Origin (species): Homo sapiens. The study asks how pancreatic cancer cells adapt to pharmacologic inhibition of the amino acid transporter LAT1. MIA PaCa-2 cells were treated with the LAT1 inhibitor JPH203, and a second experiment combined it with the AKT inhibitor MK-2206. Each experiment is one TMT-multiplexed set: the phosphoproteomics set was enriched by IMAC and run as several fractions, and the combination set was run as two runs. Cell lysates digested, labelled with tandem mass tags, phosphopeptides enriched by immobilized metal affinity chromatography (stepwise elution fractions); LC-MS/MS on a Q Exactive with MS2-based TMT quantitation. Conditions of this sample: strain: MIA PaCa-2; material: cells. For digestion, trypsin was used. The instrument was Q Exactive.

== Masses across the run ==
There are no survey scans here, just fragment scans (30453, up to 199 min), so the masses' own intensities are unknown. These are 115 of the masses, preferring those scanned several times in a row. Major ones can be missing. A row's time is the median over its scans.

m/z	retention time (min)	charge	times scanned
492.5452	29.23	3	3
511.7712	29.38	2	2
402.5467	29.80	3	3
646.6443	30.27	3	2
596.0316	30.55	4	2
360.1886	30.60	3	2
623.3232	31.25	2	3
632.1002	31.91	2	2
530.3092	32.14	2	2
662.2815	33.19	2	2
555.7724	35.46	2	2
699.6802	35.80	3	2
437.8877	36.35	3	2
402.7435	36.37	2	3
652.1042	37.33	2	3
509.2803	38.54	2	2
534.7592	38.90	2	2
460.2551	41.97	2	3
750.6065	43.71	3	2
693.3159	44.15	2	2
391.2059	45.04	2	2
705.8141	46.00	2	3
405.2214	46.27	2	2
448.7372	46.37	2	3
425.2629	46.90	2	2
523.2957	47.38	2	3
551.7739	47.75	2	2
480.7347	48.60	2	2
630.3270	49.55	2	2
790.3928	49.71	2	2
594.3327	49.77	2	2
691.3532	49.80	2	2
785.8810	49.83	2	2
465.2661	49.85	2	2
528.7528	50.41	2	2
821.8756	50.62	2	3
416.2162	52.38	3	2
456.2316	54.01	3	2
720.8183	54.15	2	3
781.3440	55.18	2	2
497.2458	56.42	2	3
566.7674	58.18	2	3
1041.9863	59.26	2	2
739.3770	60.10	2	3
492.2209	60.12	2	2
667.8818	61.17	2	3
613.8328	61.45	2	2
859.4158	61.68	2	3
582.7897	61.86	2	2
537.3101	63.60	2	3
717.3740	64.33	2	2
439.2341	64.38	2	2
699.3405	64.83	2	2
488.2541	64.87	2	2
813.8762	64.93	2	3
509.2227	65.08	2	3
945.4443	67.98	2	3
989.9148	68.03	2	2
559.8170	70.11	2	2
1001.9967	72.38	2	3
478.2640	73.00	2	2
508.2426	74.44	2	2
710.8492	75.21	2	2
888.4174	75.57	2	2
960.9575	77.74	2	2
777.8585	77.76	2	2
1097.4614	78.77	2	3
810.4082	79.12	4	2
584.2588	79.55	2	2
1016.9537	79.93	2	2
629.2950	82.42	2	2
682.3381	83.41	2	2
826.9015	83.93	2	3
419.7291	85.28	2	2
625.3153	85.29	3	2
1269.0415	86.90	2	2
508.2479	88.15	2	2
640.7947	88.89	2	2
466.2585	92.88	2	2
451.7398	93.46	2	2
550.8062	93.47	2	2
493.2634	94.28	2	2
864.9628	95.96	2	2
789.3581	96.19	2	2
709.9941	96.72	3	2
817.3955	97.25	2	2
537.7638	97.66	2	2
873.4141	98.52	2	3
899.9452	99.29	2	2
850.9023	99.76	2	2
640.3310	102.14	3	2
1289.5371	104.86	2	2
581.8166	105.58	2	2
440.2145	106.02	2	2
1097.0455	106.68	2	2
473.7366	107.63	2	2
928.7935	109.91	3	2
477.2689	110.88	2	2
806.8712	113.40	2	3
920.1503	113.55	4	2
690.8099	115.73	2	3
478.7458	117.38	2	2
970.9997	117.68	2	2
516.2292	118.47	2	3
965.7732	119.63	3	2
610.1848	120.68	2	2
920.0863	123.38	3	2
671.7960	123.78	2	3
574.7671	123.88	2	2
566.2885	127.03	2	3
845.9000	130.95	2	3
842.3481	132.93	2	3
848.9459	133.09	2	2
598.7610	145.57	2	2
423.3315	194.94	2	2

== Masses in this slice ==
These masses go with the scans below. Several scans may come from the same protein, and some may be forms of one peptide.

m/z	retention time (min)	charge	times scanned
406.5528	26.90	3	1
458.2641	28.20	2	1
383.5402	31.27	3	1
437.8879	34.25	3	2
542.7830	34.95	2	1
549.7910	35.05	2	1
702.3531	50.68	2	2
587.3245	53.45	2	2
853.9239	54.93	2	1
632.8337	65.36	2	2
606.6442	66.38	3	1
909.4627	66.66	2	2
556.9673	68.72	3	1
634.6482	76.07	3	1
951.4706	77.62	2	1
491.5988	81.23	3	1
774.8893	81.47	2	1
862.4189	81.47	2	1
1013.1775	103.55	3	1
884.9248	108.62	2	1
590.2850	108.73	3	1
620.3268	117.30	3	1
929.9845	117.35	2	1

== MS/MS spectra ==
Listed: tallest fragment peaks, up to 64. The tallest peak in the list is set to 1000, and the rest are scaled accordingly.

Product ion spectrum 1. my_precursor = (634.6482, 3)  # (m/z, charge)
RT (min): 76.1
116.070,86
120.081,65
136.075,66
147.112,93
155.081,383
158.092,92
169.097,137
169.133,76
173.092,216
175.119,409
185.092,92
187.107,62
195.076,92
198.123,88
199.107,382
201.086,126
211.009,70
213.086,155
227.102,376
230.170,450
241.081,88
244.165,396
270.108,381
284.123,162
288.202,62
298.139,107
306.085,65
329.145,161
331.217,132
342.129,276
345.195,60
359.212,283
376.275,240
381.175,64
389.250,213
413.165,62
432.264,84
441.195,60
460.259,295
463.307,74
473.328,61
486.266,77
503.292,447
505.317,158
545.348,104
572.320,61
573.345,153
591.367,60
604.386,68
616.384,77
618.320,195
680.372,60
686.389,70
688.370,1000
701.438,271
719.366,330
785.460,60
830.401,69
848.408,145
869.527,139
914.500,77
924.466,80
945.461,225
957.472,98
Ranked matches:
- [TMT6plex]-ETLDPGDPETN[Deamidated]NTIR (confidence 0.98)
Protein: Pre-mRNA-processing factor 39 (PRPF39, Q86UA1)
Assigned peaks:
175.119 y1
288.202 y2
389.250 y3
503.292 y4
618.320 y5
719.366 y6
848.408 y7
945.461 y8
359.212 b1
460.259 b2
573.345 b3
688.370 b4
957.472 b7
158.092 y1-17
486.266 y4-17
830.401 y7-18
331.217 a1
432.264 a2
545.348 a3
155.081 internal-PG
185.092 internal-DP-28
199.107 internal-PE-28
213.086 internal-DP
227.102 internal-PE
270.108 internal-DPG
342.129 internal-DPE
230.170 cleaved tag

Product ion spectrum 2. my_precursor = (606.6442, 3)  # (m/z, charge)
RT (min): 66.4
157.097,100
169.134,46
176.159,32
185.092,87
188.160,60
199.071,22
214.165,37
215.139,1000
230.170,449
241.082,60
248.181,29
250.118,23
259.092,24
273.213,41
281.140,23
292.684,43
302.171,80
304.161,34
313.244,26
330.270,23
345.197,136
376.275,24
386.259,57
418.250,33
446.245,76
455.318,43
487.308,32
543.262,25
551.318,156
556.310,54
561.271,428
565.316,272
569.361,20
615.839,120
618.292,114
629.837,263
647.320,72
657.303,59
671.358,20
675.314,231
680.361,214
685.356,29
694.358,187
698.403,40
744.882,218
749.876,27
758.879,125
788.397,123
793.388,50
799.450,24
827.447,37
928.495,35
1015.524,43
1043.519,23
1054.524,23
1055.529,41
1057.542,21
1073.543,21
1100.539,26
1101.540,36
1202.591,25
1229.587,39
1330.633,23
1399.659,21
Ranked matches:
- [TMT6plex]-DTDGGPK[TMT6plex]EEESPV (confidence 0.99)
Protein: Monocarboxylate transporter 1 (SLC16A1, P53985)
Assigned peaks:
215.139 y2
302.171 y3
345.197 b1
446.245 b2
561.271 b3
618.292 b4
675.314 b5
565.316 b7^2+
629.837 b8^2+
694.358 b9^2+
758.879 b10^2+
543.262 b3-18
657.303 b5-18
556.310 b7-18^2+
685.356 b9-18^2+
749.876 b10-18^2+
793.388 b11-18^2+
418.250 a2
647.320 a5
157.097 internal-SP-28
185.092 internal-SP
241.082 internal-EE-18
259.092 internal-EE
455.318 internal-PK[TMT6plex]
487.308 internal-K[TMT6plex]E
569.361 internal-GGPK[TMT6plex]
230.170 cleaved tag

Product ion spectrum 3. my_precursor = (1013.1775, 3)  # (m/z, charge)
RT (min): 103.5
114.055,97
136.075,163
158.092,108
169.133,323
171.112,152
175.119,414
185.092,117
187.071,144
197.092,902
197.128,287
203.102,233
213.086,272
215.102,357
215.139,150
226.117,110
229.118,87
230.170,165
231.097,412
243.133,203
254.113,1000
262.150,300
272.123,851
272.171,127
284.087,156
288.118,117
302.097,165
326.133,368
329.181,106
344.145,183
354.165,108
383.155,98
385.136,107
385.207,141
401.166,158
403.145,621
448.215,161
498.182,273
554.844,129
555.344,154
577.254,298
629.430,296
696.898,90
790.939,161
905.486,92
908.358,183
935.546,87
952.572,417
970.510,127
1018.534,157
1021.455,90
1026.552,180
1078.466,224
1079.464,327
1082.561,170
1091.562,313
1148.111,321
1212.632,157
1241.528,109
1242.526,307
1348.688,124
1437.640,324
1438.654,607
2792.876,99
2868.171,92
Ranked matches:
- [Acetyl]-ATEGDVELELETETSGPERPPEK[TMT6plex]PR (confidence 0.90)
Protein: Huntingtin-interacting protein K (HYPK, Q9NX55)
Assigned peaks:
175.119 y1
272.171 y2
629.430 y3
952.572 y6
554.844 y7^2+
905.486 y14^2+
1026.552 y16^2+
114.055 b1
215.102 b2
344.145 b3
401.166 b4
158.092 y1-17
935.546 y6-17
1082.561 y17-17^2+
197.092 b2-18
326.133 b3-18
383.155 b4-18
498.182 b5-18
272.123 internal-GDV
284.087 internal-EGD-18
288.118 internal-TEG
302.097 internal-EGD
403.145 internal-TEGD
230.170 cleaved tag
555.344 y7^2+ 13C

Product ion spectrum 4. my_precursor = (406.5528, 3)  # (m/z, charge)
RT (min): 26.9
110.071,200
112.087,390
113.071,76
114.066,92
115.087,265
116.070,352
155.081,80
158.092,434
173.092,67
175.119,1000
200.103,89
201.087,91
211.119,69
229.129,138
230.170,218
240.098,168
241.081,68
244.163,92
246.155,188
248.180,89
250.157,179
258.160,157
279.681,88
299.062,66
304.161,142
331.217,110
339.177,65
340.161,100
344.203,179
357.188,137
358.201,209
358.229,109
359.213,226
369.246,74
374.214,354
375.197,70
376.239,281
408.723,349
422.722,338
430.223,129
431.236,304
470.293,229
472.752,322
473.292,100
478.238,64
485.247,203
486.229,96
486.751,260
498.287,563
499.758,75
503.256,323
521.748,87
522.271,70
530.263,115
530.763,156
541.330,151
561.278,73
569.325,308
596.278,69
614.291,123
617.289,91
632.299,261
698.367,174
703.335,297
Ranked matches:
- [TMT6plex]-ERAEEQAR (confidence 0.99)
Protein: Spliceosome-associated protein CWC15 homolog (CWC15, Q9P013)
Assigned peaks:
175.119 y1
246.155 y2
374.214 y3
503.256 y4
632.299 y5
703.335 y6
430.223 y7^2+
359.213 b1
258.160 b2^2+
358.201 b4^2+
422.722 b5^2+
486.751 b6^2+
522.271 b7^2+
158.092 y1-17
229.129 y2-17
357.188 y3-17
485.247 y4-18
486.229 y4-17
614.291 y5-18
498.287 b2-17
569.325 b3-17
698.367 b4-17
478.238 b6-17^2+
331.217 a1
173.092 internal-AE-28
200.103 internal-QA
201.087 internal-AE
112.087 immonium R-17
230.170 cleaved tag

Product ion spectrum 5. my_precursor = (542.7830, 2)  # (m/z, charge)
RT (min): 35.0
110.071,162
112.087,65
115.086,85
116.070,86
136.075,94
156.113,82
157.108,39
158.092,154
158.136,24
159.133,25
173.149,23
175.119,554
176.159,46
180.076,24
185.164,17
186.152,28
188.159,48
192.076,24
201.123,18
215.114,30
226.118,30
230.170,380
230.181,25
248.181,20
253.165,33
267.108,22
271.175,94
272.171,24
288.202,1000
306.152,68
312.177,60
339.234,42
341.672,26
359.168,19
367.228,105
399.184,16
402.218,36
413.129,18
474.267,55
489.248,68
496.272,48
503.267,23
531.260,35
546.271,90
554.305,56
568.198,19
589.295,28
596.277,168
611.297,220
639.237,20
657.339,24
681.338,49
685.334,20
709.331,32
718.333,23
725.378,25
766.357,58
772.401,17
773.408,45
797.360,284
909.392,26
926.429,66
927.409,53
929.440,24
Ranked matches:
- [TMT6plex]-HEDADIR (confidence 0.99)
Protein: Beta-glucuronidase (GUSB, P08236)
Assigned peaks:
175.119 y1
288.202 y2
474.267 y4
589.295 y5
718.333 y6
367.228 b1
496.272 b2
611.297 b3
341.672 b4^2+
797.360 b5
399.184 b5^2+
157.108 y1-18
158.092 y1-17
271.175 y2-17
339.234 a1
110.071 immonium H
112.087 immonium R-17
230.170 cleaved tag

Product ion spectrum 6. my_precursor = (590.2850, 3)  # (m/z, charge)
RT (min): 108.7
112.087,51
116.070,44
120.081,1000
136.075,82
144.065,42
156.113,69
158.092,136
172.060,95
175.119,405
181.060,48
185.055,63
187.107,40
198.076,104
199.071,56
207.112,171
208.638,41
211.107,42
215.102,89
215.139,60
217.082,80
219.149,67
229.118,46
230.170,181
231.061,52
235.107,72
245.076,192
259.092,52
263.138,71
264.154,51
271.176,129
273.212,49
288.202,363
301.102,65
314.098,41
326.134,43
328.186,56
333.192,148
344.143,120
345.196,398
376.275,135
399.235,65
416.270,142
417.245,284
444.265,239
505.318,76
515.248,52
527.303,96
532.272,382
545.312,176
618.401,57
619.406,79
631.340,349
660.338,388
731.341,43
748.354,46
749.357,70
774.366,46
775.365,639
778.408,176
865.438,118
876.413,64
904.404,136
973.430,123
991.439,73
Ranked matches:
- [TMT6plex]-DVTDDESFVDELR (confidence 0.99)
Protein: Sorting nexin-14 (SNX14, Q9Y5W7)
Assigned peaks:
175.119 y1
288.202 y2
417.245 y3
532.272 y4
631.340 y5
778.408 y6
865.438 y7
345.196 b1
444.265 b2
545.312 b3
660.338 b4
775.365 b5
904.404 b6
991.439 b7
158.092 y1-17
271.176 y2-17
399.235 y3-18
515.248 y4-17
527.303 b3-18
973.430 b7-18
416.270 a2
876.413 a6
187.107 internal-VD-28
199.071 internal-TD-18
207.112 internal-SF-28
215.102 internal-VD
217.082 internal-TD
231.061 internal-DD
235.107 internal-SF
245.076 internal-DE
326.134 internal-VDE-18
344.143 internal-VDE
112.087 immonium R-17
120.081 immonium F
230.170 cleaved tag

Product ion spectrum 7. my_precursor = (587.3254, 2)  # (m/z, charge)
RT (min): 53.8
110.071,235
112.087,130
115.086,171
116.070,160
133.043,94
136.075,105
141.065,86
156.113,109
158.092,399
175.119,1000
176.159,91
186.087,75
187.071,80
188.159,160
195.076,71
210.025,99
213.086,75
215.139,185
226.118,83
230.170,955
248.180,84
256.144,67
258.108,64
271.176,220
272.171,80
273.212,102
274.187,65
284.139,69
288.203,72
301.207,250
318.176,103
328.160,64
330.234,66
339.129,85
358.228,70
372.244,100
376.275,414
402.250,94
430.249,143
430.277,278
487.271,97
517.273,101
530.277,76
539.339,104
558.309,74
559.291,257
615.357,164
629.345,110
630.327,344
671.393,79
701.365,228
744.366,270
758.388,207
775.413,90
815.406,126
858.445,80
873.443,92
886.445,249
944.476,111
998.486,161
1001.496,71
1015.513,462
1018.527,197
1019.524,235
Ranked matches:
- [TMT6plex]-AEEAAGQLR (confidence 0.95)
Protein: Retinol dehydrogenase 14 (RDH14, Q9HBH5)
Assigned peaks:
175.119 y1
288.203 y2
615.357 y6
873.443 y8
301.207 b1
430.249 b2
559.291 b3
630.327 b4
701.365 b5
758.388 b6
886.445 b7
158.092 y1-17
271.176 y2-17
273.212 a1
402.250 a2
858.445 a7
328.160 internal-AAGQ
112.087 immonium R-17
230.170 cleaved tag

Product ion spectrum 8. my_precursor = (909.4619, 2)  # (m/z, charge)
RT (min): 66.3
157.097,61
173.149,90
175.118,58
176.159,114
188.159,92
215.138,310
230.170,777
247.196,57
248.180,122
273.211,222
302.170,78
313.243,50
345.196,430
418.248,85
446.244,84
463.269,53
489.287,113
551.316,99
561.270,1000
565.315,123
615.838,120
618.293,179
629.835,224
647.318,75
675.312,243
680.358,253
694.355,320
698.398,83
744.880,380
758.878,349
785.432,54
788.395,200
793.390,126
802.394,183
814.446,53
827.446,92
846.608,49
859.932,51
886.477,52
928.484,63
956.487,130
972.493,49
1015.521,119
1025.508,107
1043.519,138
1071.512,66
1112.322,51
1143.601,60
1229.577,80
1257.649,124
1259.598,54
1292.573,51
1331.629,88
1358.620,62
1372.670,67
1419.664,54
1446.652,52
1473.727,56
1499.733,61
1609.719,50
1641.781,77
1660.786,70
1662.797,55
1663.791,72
The same neutral mass as scan 2, at another charge and at about the same time. Shared peaks include scan 2's b4, b5, b7^2+, b8^2+, b9^2+, b10^2+, y2 and y3.
Ranked matches:
- [TMT6plex]-DTDGGPK[TMT6plex]EEESPV (confidence 0.99)
Protein: Monocarboxylate transporter 1 (SLC16A1, P53985)
Assigned peaks:
215.138 y2
302.170 y3
1143.601 y8
1257.649 y10
1372.670 y11
1473.727 y12
345.196 b1
446.244 b2
561.270 b3
618.293 b4
675.312 b5
565.315 b7^2+
629.835 b8^2+
694.355 b9^2+
758.878 b10^2+
802.394 b11^2+
1499.733 b10-17
793.390 b11-18^2+
418.248 a2
647.318 a5
230.170 cleaved tag

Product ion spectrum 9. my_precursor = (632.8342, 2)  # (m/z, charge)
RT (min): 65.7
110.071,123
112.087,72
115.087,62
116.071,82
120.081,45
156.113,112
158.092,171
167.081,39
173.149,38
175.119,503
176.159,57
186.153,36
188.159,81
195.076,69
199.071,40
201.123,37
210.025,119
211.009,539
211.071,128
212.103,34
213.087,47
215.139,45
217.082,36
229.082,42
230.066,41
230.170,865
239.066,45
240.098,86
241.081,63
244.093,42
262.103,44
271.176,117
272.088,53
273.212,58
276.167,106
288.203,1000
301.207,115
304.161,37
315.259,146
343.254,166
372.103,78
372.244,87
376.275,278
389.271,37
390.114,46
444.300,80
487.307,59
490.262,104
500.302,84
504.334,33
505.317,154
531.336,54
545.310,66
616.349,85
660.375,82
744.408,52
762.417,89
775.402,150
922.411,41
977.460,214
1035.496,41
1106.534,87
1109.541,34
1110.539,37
Ranked matches:
- [TMT6plex]-LTSEDSDLR (confidence 0.99)
Protein: Trafficking protein particle complex subunit 8 (TRAPPC8, Q9Y2L5)
Assigned peaks:
175.119 y1
288.203 y2
490.262 y4
922.411 y8
343.254 b1
444.300 b2
531.336 b3
660.375 b4
775.402 b5
977.460 b7
158.092 y1-17
271.176 y2-17
315.259 a1
112.087 immonium R-17
230.170 cleaved tag

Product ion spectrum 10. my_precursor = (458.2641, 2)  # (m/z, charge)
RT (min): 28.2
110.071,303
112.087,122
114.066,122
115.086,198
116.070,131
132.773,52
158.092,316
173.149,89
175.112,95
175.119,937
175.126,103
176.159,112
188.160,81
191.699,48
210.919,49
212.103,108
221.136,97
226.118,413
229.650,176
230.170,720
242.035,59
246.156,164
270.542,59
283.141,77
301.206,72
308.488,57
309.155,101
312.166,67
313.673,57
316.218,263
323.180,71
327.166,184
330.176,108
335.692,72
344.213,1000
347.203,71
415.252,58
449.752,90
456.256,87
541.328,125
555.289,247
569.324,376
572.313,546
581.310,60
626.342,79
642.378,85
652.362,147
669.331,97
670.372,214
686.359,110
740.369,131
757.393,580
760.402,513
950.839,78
Ranked matches:
- [TMT6plex]-NAGPTAR (confidence 0.95)
Protein: C-X-C motif chemokine 16 (CXCL16, Q9H2A7)
Assigned peaks:
175.119 y1
246.156 y2
347.203 y3
572.313 y6
344.213 b1
415.252 b2
569.324 b4
670.372 b5
158.092 y1-17
330.176 y3-17
555.289 y6-17
652.362 b5-18
316.218 a1
541.328 a4
642.378 a5
449.752 parent-17^2+
226.118 internal-AGP
327.166 internal-AGPT
112.087 immonium R-17
230.170 cleaved tag

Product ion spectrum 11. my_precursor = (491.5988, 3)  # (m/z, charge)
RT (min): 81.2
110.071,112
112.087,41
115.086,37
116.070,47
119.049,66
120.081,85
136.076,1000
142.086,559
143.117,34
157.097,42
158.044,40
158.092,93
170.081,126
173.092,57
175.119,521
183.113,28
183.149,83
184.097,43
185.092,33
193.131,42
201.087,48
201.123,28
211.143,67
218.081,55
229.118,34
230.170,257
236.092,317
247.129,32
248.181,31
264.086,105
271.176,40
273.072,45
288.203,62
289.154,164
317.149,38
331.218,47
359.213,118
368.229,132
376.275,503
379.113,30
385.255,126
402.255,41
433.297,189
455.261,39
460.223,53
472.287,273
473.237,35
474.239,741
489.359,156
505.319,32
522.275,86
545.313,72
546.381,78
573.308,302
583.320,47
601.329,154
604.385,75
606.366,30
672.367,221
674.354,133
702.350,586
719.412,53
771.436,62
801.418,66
Ranked matches:
- [TMT6plex]-EDVEVAESPLR (confidence 0.99)
Protein: Nuclear pore complex protein Nup88 (NUP88, Q99567)
Assigned peaks:
175.119 y1
288.203 y2
385.255 y3
193.131 y3^2+
472.287 y4
601.329 y5
672.367 y6
771.436 y7
359.213 b1
474.239 b2
573.308 b3
702.350 b4
801.418 b5
158.092 y1-17
271.176 y2-17
368.229 y3-17
455.261 y4-17
583.320 y5-18
331.218 a1
545.313 a3
674.354 a4
157.097 internal-SP-28
173.092 internal-AE-28
183.149 internal-PL-28
185.092 internal-SP
201.087 internal-AE
201.123 internal-VE-28
211.143 internal-PL
229.118 internal-VE
112.087 immonium R-17
230.170 cleaved tag

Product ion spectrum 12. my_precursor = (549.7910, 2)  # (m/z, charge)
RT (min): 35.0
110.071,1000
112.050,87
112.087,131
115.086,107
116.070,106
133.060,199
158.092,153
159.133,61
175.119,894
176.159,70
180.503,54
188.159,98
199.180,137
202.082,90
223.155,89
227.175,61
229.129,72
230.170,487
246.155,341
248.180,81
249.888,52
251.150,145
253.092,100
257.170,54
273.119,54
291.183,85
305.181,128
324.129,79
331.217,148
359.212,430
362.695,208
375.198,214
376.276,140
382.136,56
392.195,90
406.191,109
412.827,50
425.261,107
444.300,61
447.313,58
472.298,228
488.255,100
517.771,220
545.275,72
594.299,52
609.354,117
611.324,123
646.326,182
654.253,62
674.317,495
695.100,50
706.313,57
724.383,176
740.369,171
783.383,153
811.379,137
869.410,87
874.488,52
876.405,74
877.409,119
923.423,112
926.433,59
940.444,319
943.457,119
Ranked matches:
- [TMT6plex]-EEGEHIR (confidence 0.98)
Protein: Nuclear pore complex protein Nup88 (NUP88, Q99567)
Assigned peaks:
175.119 y1
425.261 y3
611.324 y5
740.369 y6
359.212 b1
488.255 b2
545.275 b3
674.317 b4
811.379 b5
406.191 b5^2+
158.092 y1-17
594.299 y5-17
331.217 a1
646.326 a4
783.383 a5
324.129 internal-GEH
110.071 immonium H
112.087 immonium R-17
230.170 cleaved tag

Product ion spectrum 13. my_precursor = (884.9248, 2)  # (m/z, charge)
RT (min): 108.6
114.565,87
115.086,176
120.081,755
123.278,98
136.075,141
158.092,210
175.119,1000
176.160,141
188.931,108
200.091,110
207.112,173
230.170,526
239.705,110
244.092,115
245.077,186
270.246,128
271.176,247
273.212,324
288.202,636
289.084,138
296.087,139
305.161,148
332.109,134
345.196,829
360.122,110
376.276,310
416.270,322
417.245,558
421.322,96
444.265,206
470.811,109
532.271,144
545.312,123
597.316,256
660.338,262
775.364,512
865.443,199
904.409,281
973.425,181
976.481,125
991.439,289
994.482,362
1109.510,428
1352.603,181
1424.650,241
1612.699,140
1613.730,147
The same neutral mass as scan 6, in a different charge state and at about the same time. Recurring here: that scan's b5, b6, b7, y1, y2, y3, y4 and y7.
Ranked matches:
- [TMT6plex]-DVTDDESFVDELR (confidence 0.99)
Protein: Sorting nexin-14 (SNX14, Q9Y5W7)
Assigned peaks:
175.119 y1
288.202 y2
417.245 y3
532.271 y4
865.443 y7
994.482 y8
1109.510 y9
1424.650 y12
345.196 b1
444.265 b2
545.312 b3
660.338 b4
775.364 b5
904.409 b6
991.439 b7
1352.603 b10
158.092 y1-17
271.176 y2-17
976.481 y8-18
973.425 b7-18
416.270 a2
245.077 internal-DE
332.109 internal-TDD
120.081 immonium F
230.170 cleaved tag

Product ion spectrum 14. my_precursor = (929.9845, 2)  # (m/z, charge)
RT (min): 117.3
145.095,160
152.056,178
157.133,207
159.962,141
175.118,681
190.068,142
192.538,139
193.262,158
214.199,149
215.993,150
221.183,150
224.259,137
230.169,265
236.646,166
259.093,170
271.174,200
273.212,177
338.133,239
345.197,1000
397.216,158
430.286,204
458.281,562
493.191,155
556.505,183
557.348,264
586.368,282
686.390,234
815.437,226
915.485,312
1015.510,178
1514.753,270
Ranked matches:
- [TMT6plex]-DLVEEEAEEAGVALR (confidence 0.99)
Protein: Interleukin-1 receptor-associated kinase 1 (IRAK1, P51617)
Assigned peaks:
175.118 y1
586.368 y6
915.485 y9
1514.753 y14
345.197 b1
458.281 b2
557.348 b3
686.390 b4
815.437 b5
1015.510 b7
271.174 y2-17
430.286 a2
259.093 internal-EE
230.169 cleaved tag

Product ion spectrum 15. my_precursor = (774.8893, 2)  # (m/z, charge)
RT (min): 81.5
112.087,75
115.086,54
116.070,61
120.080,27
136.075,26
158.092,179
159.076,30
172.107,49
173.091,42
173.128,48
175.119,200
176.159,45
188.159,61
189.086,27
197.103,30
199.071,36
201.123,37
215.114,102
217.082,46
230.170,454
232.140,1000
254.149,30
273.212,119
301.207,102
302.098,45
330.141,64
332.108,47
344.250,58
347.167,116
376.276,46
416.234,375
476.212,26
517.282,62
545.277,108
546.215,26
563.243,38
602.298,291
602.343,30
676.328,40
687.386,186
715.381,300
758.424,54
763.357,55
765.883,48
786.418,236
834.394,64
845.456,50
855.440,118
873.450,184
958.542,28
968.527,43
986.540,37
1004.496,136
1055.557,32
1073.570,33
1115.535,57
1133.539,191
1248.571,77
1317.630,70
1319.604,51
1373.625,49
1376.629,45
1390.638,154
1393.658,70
Ranked matches:
- [TMT6plex]-ADEGLASLSEDGR (confidence 0.99)
Protein: Gamma-secretase subunit APH-1A (APH1A, Q96BI3)
Assigned peaks:
175.119 y1
232.140 y2
347.167 y3
476.212 y4
563.243 y5
676.328 y6
763.357 y7
834.394 y8
1004.496 y10
1133.539 y11
1248.571 y12
301.207 b1
416.234 b2
545.277 b3
602.298 b4
715.381 b5
786.418 b6
873.450 b7
986.540 b8
1073.570 b9
1317.630 b11
158.092 y1-17
215.114 y2-17
330.141 y3-17
546.215 y5-17
1115.535 y11-18
855.440 b7-18
968.527 b8-18
1055.557 b9-18
273.212 a1
517.282 a3
687.386 a5
758.424 a6
845.456 a7
958.542 a8
765.883 parent-18^2+
159.076 internal-AS
173.128 internal-SL-28
189.086 internal-SE-28
199.071 internal-SE-18
201.123 internal-SL
217.082 internal-SE
302.098 internal-DEG
332.108 internal-SED
112.087 immonium R-17
230.170 cleaved tag

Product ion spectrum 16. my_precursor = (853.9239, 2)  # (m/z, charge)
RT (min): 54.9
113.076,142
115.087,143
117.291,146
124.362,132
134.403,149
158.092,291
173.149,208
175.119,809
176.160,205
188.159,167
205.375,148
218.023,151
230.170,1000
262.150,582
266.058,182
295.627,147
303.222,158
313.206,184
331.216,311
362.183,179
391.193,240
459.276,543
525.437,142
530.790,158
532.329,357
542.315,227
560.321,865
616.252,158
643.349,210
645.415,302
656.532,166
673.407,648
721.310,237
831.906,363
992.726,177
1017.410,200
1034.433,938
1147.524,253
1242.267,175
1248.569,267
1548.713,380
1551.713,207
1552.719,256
Ranked matches:
- [TMT6plex]-TQTLPSENSEESR (confidence 0.99)
Protein: Ribosomal oxygenase 1 (RIOX1, Q9H6W3)
Assigned peaks:
175.119 y1
262.150 y2
391.193 y3
721.310 y6
1034.433 y9
1147.524 y10
1248.569 y11
331.216 b1
459.276 b2
560.321 b3
673.407 b4
158.092 y1-17
1017.410 y9-17
542.315 b3-18
303.222 a1
532.329 a3
645.415 a4
230.170 cleaved tag

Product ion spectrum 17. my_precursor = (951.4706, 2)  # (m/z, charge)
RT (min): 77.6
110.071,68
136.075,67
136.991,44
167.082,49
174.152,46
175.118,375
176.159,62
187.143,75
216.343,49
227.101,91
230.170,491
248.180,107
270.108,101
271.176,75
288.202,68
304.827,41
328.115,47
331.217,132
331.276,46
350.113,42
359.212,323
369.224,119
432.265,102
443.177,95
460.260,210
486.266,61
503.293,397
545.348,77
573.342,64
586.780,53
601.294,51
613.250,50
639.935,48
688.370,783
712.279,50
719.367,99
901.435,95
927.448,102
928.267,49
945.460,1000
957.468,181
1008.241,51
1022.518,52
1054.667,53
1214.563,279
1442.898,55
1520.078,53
Same neutral mass as scan 1, at another charge, but 2 min later. Shared peaks include that scan's b3, b4, b7, y1, y2, y4, y6 and y8.
Ranked matches:
- [TMT6plex]-ETLDPGDPETN[Deamidated]NTIR (confidence 0.99)
Protein: Pre-mRNA-processing factor 39 (PRPF39, Q86UA1)
Assigned peaks:
175.118 y1
288.202 y2
503.293 y4
719.367 y6
945.460 y8
1214.563 y11
359.212 b1
460.260 b2
573.342 b3
688.370 b4
957.468 b7
271.176 y2-17
486.266 y4-17
601.294 y5-17
927.448 y8-18
331.217 a1
432.265 a2
545.348 a3
227.101 internal-PE
270.108 internal-DPG
443.177 internal-DPET
230.170 cleaved tag

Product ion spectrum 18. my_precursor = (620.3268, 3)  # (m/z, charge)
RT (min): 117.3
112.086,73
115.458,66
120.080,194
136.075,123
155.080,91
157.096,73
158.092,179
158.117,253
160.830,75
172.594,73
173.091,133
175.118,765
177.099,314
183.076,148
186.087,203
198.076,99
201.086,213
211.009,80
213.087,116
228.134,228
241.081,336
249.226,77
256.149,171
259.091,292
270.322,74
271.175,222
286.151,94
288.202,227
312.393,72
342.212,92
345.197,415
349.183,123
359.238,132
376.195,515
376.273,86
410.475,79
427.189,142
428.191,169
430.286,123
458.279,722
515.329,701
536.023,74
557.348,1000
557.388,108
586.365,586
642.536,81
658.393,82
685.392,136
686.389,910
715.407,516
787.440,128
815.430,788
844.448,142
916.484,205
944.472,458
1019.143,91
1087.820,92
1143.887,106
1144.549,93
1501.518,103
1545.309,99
Same neutral mass as scan 14, in a different charge state and at about the same time. Recurring here: scan 14's b1, b2, b3, b4, b5, y1 and y6.
Ranked matches:
- [TMT6plex]-DLVEEEAEEAGVALR (confidence 0.99)
Protein: Interleukin-1 receptor-associated kinase 1 (IRAK1, P51617)
Assigned peaks:
175.118 y1
288.202 y2
359.238 y3
515.329 y5
586.365 y6
715.407 y7
844.448 y8
345.197 b1
458.279 b2
557.348 b3
686.389 b4
815.430 b5
944.472 b6
1144.549 b8
158.092 y1-17
271.175 y2-17
342.212 y3-17
430.286 a2
658.393 a4
787.440 a5
916.484 a6
157.096 internal-GV
173.091 internal-EA-28
183.076 internal-EA-18
201.086 internal-EA
228.134 internal-AGV
241.081 internal-EE-18
259.091 internal-EE
112.086 immonium R-17

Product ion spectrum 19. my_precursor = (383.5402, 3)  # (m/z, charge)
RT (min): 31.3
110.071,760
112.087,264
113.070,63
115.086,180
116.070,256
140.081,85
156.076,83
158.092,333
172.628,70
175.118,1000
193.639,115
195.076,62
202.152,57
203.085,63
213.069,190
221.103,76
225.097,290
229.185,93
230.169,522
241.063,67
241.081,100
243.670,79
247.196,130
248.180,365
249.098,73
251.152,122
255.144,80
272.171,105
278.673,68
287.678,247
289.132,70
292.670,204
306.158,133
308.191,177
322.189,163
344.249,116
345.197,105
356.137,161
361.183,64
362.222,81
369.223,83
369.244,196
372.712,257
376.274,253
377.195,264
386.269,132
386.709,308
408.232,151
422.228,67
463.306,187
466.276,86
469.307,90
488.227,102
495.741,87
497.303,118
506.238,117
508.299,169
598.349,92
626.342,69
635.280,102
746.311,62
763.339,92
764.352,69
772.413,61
Ranked matches:
- [TMT6plex]-RQEEAMR (confidence 0.99)
Protein: Protein TANC2 (TANC2, Q9HCD6)
Assigned peaks:
175.118 y1
306.158 y2
377.195 y3
506.238 y4
635.280 y5
763.339 y6
386.269 b1
193.639 b1^2+
322.189 b3^2+
772.413 b4
386.709 b4^2+
422.228 b5^2+
158.092 y1-17
289.132 y2-17
488.227 y4-18
746.311 y6-17
497.303 b2-17
626.342 b3-17
112.087 immonium R-17
230.169 cleaved tag

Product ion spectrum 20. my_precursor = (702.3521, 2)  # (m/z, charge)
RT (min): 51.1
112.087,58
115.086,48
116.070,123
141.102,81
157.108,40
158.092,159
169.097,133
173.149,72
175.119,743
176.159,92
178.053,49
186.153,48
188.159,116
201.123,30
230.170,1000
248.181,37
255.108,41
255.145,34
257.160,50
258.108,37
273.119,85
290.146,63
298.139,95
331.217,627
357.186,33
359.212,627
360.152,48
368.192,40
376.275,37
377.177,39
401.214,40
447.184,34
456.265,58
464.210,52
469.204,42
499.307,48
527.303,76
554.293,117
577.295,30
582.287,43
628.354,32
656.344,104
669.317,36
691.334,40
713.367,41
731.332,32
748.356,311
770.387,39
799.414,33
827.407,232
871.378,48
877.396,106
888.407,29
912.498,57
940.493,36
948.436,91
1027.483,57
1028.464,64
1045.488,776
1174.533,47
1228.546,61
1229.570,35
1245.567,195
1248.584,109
Ranked matches:
- [TMT6plex]-EPAEGGGLSSDR (confidence 0.99)
Protein: Rab11 family-interacting protein 1 (RAB11FIP1, Q6WKZ4)
Assigned peaks:
175.119 y1
290.146 y2
377.177 y3
464.210 y4
577.295 y5
691.334 y7
748.356 y8
877.396 y9
948.436 y10
1045.488 y11
359.212 b1
456.265 b2
527.303 b3
656.344 b4
713.367 b5
770.387 b6
827.407 b7
940.493 b8
157.108 y1-18
158.092 y1-17
273.119 y2-17
360.152 y3-17
447.184 y4-17
731.332 y8-17
1027.483 y11-18
1028.464 y11-17
331.217 a1
499.307 a3
628.354 a4
799.414 a7
912.498 a8
141.102 internal-PA-28
169.097 internal-PA
201.123 internal-LS
258.108 internal-AEG
298.139 internal-PAE
469.204 internal-PAEGGG
112.087 immonium R-17
230.170 cleaved tag

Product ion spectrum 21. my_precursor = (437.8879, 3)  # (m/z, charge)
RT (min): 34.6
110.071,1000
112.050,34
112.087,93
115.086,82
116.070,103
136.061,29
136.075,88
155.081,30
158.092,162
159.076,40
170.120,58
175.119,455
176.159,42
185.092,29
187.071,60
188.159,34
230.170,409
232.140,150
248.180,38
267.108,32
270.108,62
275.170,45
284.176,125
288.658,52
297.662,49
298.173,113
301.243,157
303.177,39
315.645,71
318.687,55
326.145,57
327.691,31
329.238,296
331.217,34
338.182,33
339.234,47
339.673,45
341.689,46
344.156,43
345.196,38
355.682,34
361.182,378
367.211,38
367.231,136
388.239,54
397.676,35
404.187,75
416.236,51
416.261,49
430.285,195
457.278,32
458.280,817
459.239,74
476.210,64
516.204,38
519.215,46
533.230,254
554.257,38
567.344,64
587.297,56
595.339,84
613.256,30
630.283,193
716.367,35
Ranked matches:
- [TMT6plex]-VEHSPGDGER (confidence 0.99)
Protein: Autophagy-related protein 2 homolog A (ATG2A, Q2TAZ0)
Assigned peaks:
175.119 y1
361.182 y3
476.210 y4
533.230 y5
630.283 y6
315.645 y6^2+
329.238 b1
458.280 b2
595.339 b3
298.173 b3^2+
341.689 b4^2+
158.092 y1-17
344.156 y3-17
516.204 y5-17
613.256 y6-17
301.243 a1
430.285 a2
567.344 a3
155.081 internal-PG
159.076 internal-GE-28
185.092 internal-SP
187.071 internal-GE
267.108 internal-EH
270.108 internal-PGD
110.071 immonium H
112.087 immonium R-17
230.170 cleaved tag

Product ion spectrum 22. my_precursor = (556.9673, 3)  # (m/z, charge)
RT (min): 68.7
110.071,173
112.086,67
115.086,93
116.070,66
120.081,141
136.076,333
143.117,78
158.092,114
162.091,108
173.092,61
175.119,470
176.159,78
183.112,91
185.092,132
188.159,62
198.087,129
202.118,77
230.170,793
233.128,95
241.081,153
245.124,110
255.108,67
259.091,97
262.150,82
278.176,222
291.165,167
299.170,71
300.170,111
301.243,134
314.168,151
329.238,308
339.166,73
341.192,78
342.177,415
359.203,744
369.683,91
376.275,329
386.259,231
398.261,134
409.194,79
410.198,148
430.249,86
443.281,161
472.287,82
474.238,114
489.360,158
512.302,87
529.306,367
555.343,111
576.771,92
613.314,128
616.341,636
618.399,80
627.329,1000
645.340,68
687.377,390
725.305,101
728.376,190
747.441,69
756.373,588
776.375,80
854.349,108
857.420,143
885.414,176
Ranked matches:
- [TMT6plex]-EDRYEEEIK[TMT6plex] (confidence 0.75)
- something unlisted (confidence 0.25)
Protein: Tropomyosin alpha-1 chain (TPM1, P09493), if the peptide is right
Assigned peaks:
376.275 y1
489.360 y2
618.399 y3
747.441 y4
474.238 b2
613.314 b3-17
776.375 b4-17
112.086 immonium R-17
136.076 immonium Y
230.170 cleaved tag

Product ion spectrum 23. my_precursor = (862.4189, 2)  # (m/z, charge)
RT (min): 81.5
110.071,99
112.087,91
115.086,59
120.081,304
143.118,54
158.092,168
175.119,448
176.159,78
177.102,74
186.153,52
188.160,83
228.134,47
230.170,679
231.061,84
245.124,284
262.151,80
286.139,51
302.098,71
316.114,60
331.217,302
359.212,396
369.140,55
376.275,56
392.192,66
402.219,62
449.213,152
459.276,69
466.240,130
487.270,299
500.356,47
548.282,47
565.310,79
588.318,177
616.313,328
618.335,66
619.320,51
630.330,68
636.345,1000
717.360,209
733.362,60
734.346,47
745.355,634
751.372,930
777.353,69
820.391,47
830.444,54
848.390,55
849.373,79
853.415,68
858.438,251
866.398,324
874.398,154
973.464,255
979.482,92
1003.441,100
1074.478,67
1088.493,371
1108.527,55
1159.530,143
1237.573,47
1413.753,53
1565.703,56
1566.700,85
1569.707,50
Ranked matches:
- [TMT6plex]-EQEELN[Deamidated]DAVGFSR (confidence 0.99)
Protein: Poly(A)-specific ribonuclease PARN (PARN, O95453)
Assigned peaks:
175.119 y1
262.151 y2
466.240 y4
565.310 y5
636.345 y6
751.372 y7
866.398 y8
979.482 y9
1108.527 y10
1237.573 y11
359.212 b1
487.270 b2
616.313 b3
745.355 b4
858.438 b5
973.464 b6
1088.493 b7
1159.530 b8
158.092 y1-17
245.124 y2-17
392.192 y3-17
449.213 y4-17
548.282 y5-17
618.335 y6-18
619.320 y6-17
733.362 y7-18
734.346 y7-17
848.390 y8-18
849.373 y8-17
331.217 a1
459.276 a2
588.318 a3
717.360 a4
830.444 a5
853.415 parent-18^2+
228.134 internal-AVG
231.061 internal-N[Deamidated]D
286.139 internal-DAV
302.098 internal-N[Deamidated]DA
112.087 immonium R-17
120.081 immonium F
230.170 cleaved tag

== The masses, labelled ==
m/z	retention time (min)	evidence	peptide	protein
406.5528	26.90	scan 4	[TMT6plex]-ERAEEQAR	CWC15
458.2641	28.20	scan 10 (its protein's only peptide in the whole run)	[TMT6plex]-NAGPTAR	CXCL16 (rests on one peptide)
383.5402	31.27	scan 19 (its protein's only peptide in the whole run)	[TMT6plex]-RQEEAMR	TANC2 (rests on one peptide)
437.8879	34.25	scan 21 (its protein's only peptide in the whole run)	[TMT6plex]-VEHSPGDGER	ATG2A (rests on one peptide)
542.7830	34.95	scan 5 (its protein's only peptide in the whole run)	[TMT6plex]-HEDADIR	GUSB (rests on one peptide)
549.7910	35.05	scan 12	[TMT6plex]-EEGEHIR	NUP88
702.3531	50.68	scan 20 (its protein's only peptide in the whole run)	[TMT6plex]-EPAEGGGLSSDR	RAB11FIP1 (rests on one peptide)
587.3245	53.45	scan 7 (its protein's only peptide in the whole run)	[TMT6plex]-AEEAAGQLR	RDH14 (rests on one peptide)
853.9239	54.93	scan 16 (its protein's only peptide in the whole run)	[TMT6plex]-TQTLPSENSEESR	RIOX1 (rests on one peptide)
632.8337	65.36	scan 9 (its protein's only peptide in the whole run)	[TMT6plex]-LTSEDSDLR	TRAPPC8 (rests on one peptide)
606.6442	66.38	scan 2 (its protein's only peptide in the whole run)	[TMT6plex]-DTDGGPK[TMT6plex]EEESPV	SLC16A1 (rests on one peptide)
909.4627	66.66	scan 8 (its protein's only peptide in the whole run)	[TMT6plex]-DTDGGPK[TMT6plex]EEESPV	SLC16A1 (rests on one peptide)
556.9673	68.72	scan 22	[TMT6plex]-EDRYEEEIK[TMT6plex] (uncertain)	TPM1, if the peptide is right
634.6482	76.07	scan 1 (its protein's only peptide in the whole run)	[TMT6plex]-ETLDPGDPETN[Deamidated]NTIR	PRPF39 (rests on one peptide)
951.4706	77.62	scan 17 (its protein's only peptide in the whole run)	[TMT6plex]-ETLDPGDPETN[Deamidated]NTIR	PRPF39 (rests on one peptide)
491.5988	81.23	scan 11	[TMT6plex]-EDVEVAESPLR	NUP88
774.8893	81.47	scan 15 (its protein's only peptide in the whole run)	[TMT6plex]-ADEGLASLSEDGR	APH1A (rests on one peptide)
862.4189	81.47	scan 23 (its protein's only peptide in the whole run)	[TMT6plex]-EQEELN[Deamidated]DAVGFSR	PARN (rests on one peptide)
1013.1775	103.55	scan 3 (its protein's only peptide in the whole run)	[Acetyl]-ATEGDVELELETETSGPERPPEK[TMT6plex]PR	HYPK (rests on one peptide)
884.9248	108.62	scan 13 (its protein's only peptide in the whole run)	[TMT6plex]-DVTDDESFVDELR	SNX14 (rests on one peptide)
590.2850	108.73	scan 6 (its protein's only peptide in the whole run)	[TMT6plex]-DVTDDESFVDELR	SNX14 (rests on one peptide)
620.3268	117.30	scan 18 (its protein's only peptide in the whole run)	[TMT6plex]-DLVEEEAEEAGVALR	IRAK1 (rests on one peptide)
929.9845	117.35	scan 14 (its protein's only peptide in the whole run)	[TMT6plex]-DLVEEEAEEAGVALR	IRAK1 (rests on one peptide)

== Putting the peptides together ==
- Scans 11 and 12: 2 peptides of Nuclear pore complex protein Nup88 (NUP88, Q99567). These scans cover residues 510-520 and 720-726 of its 741 residues.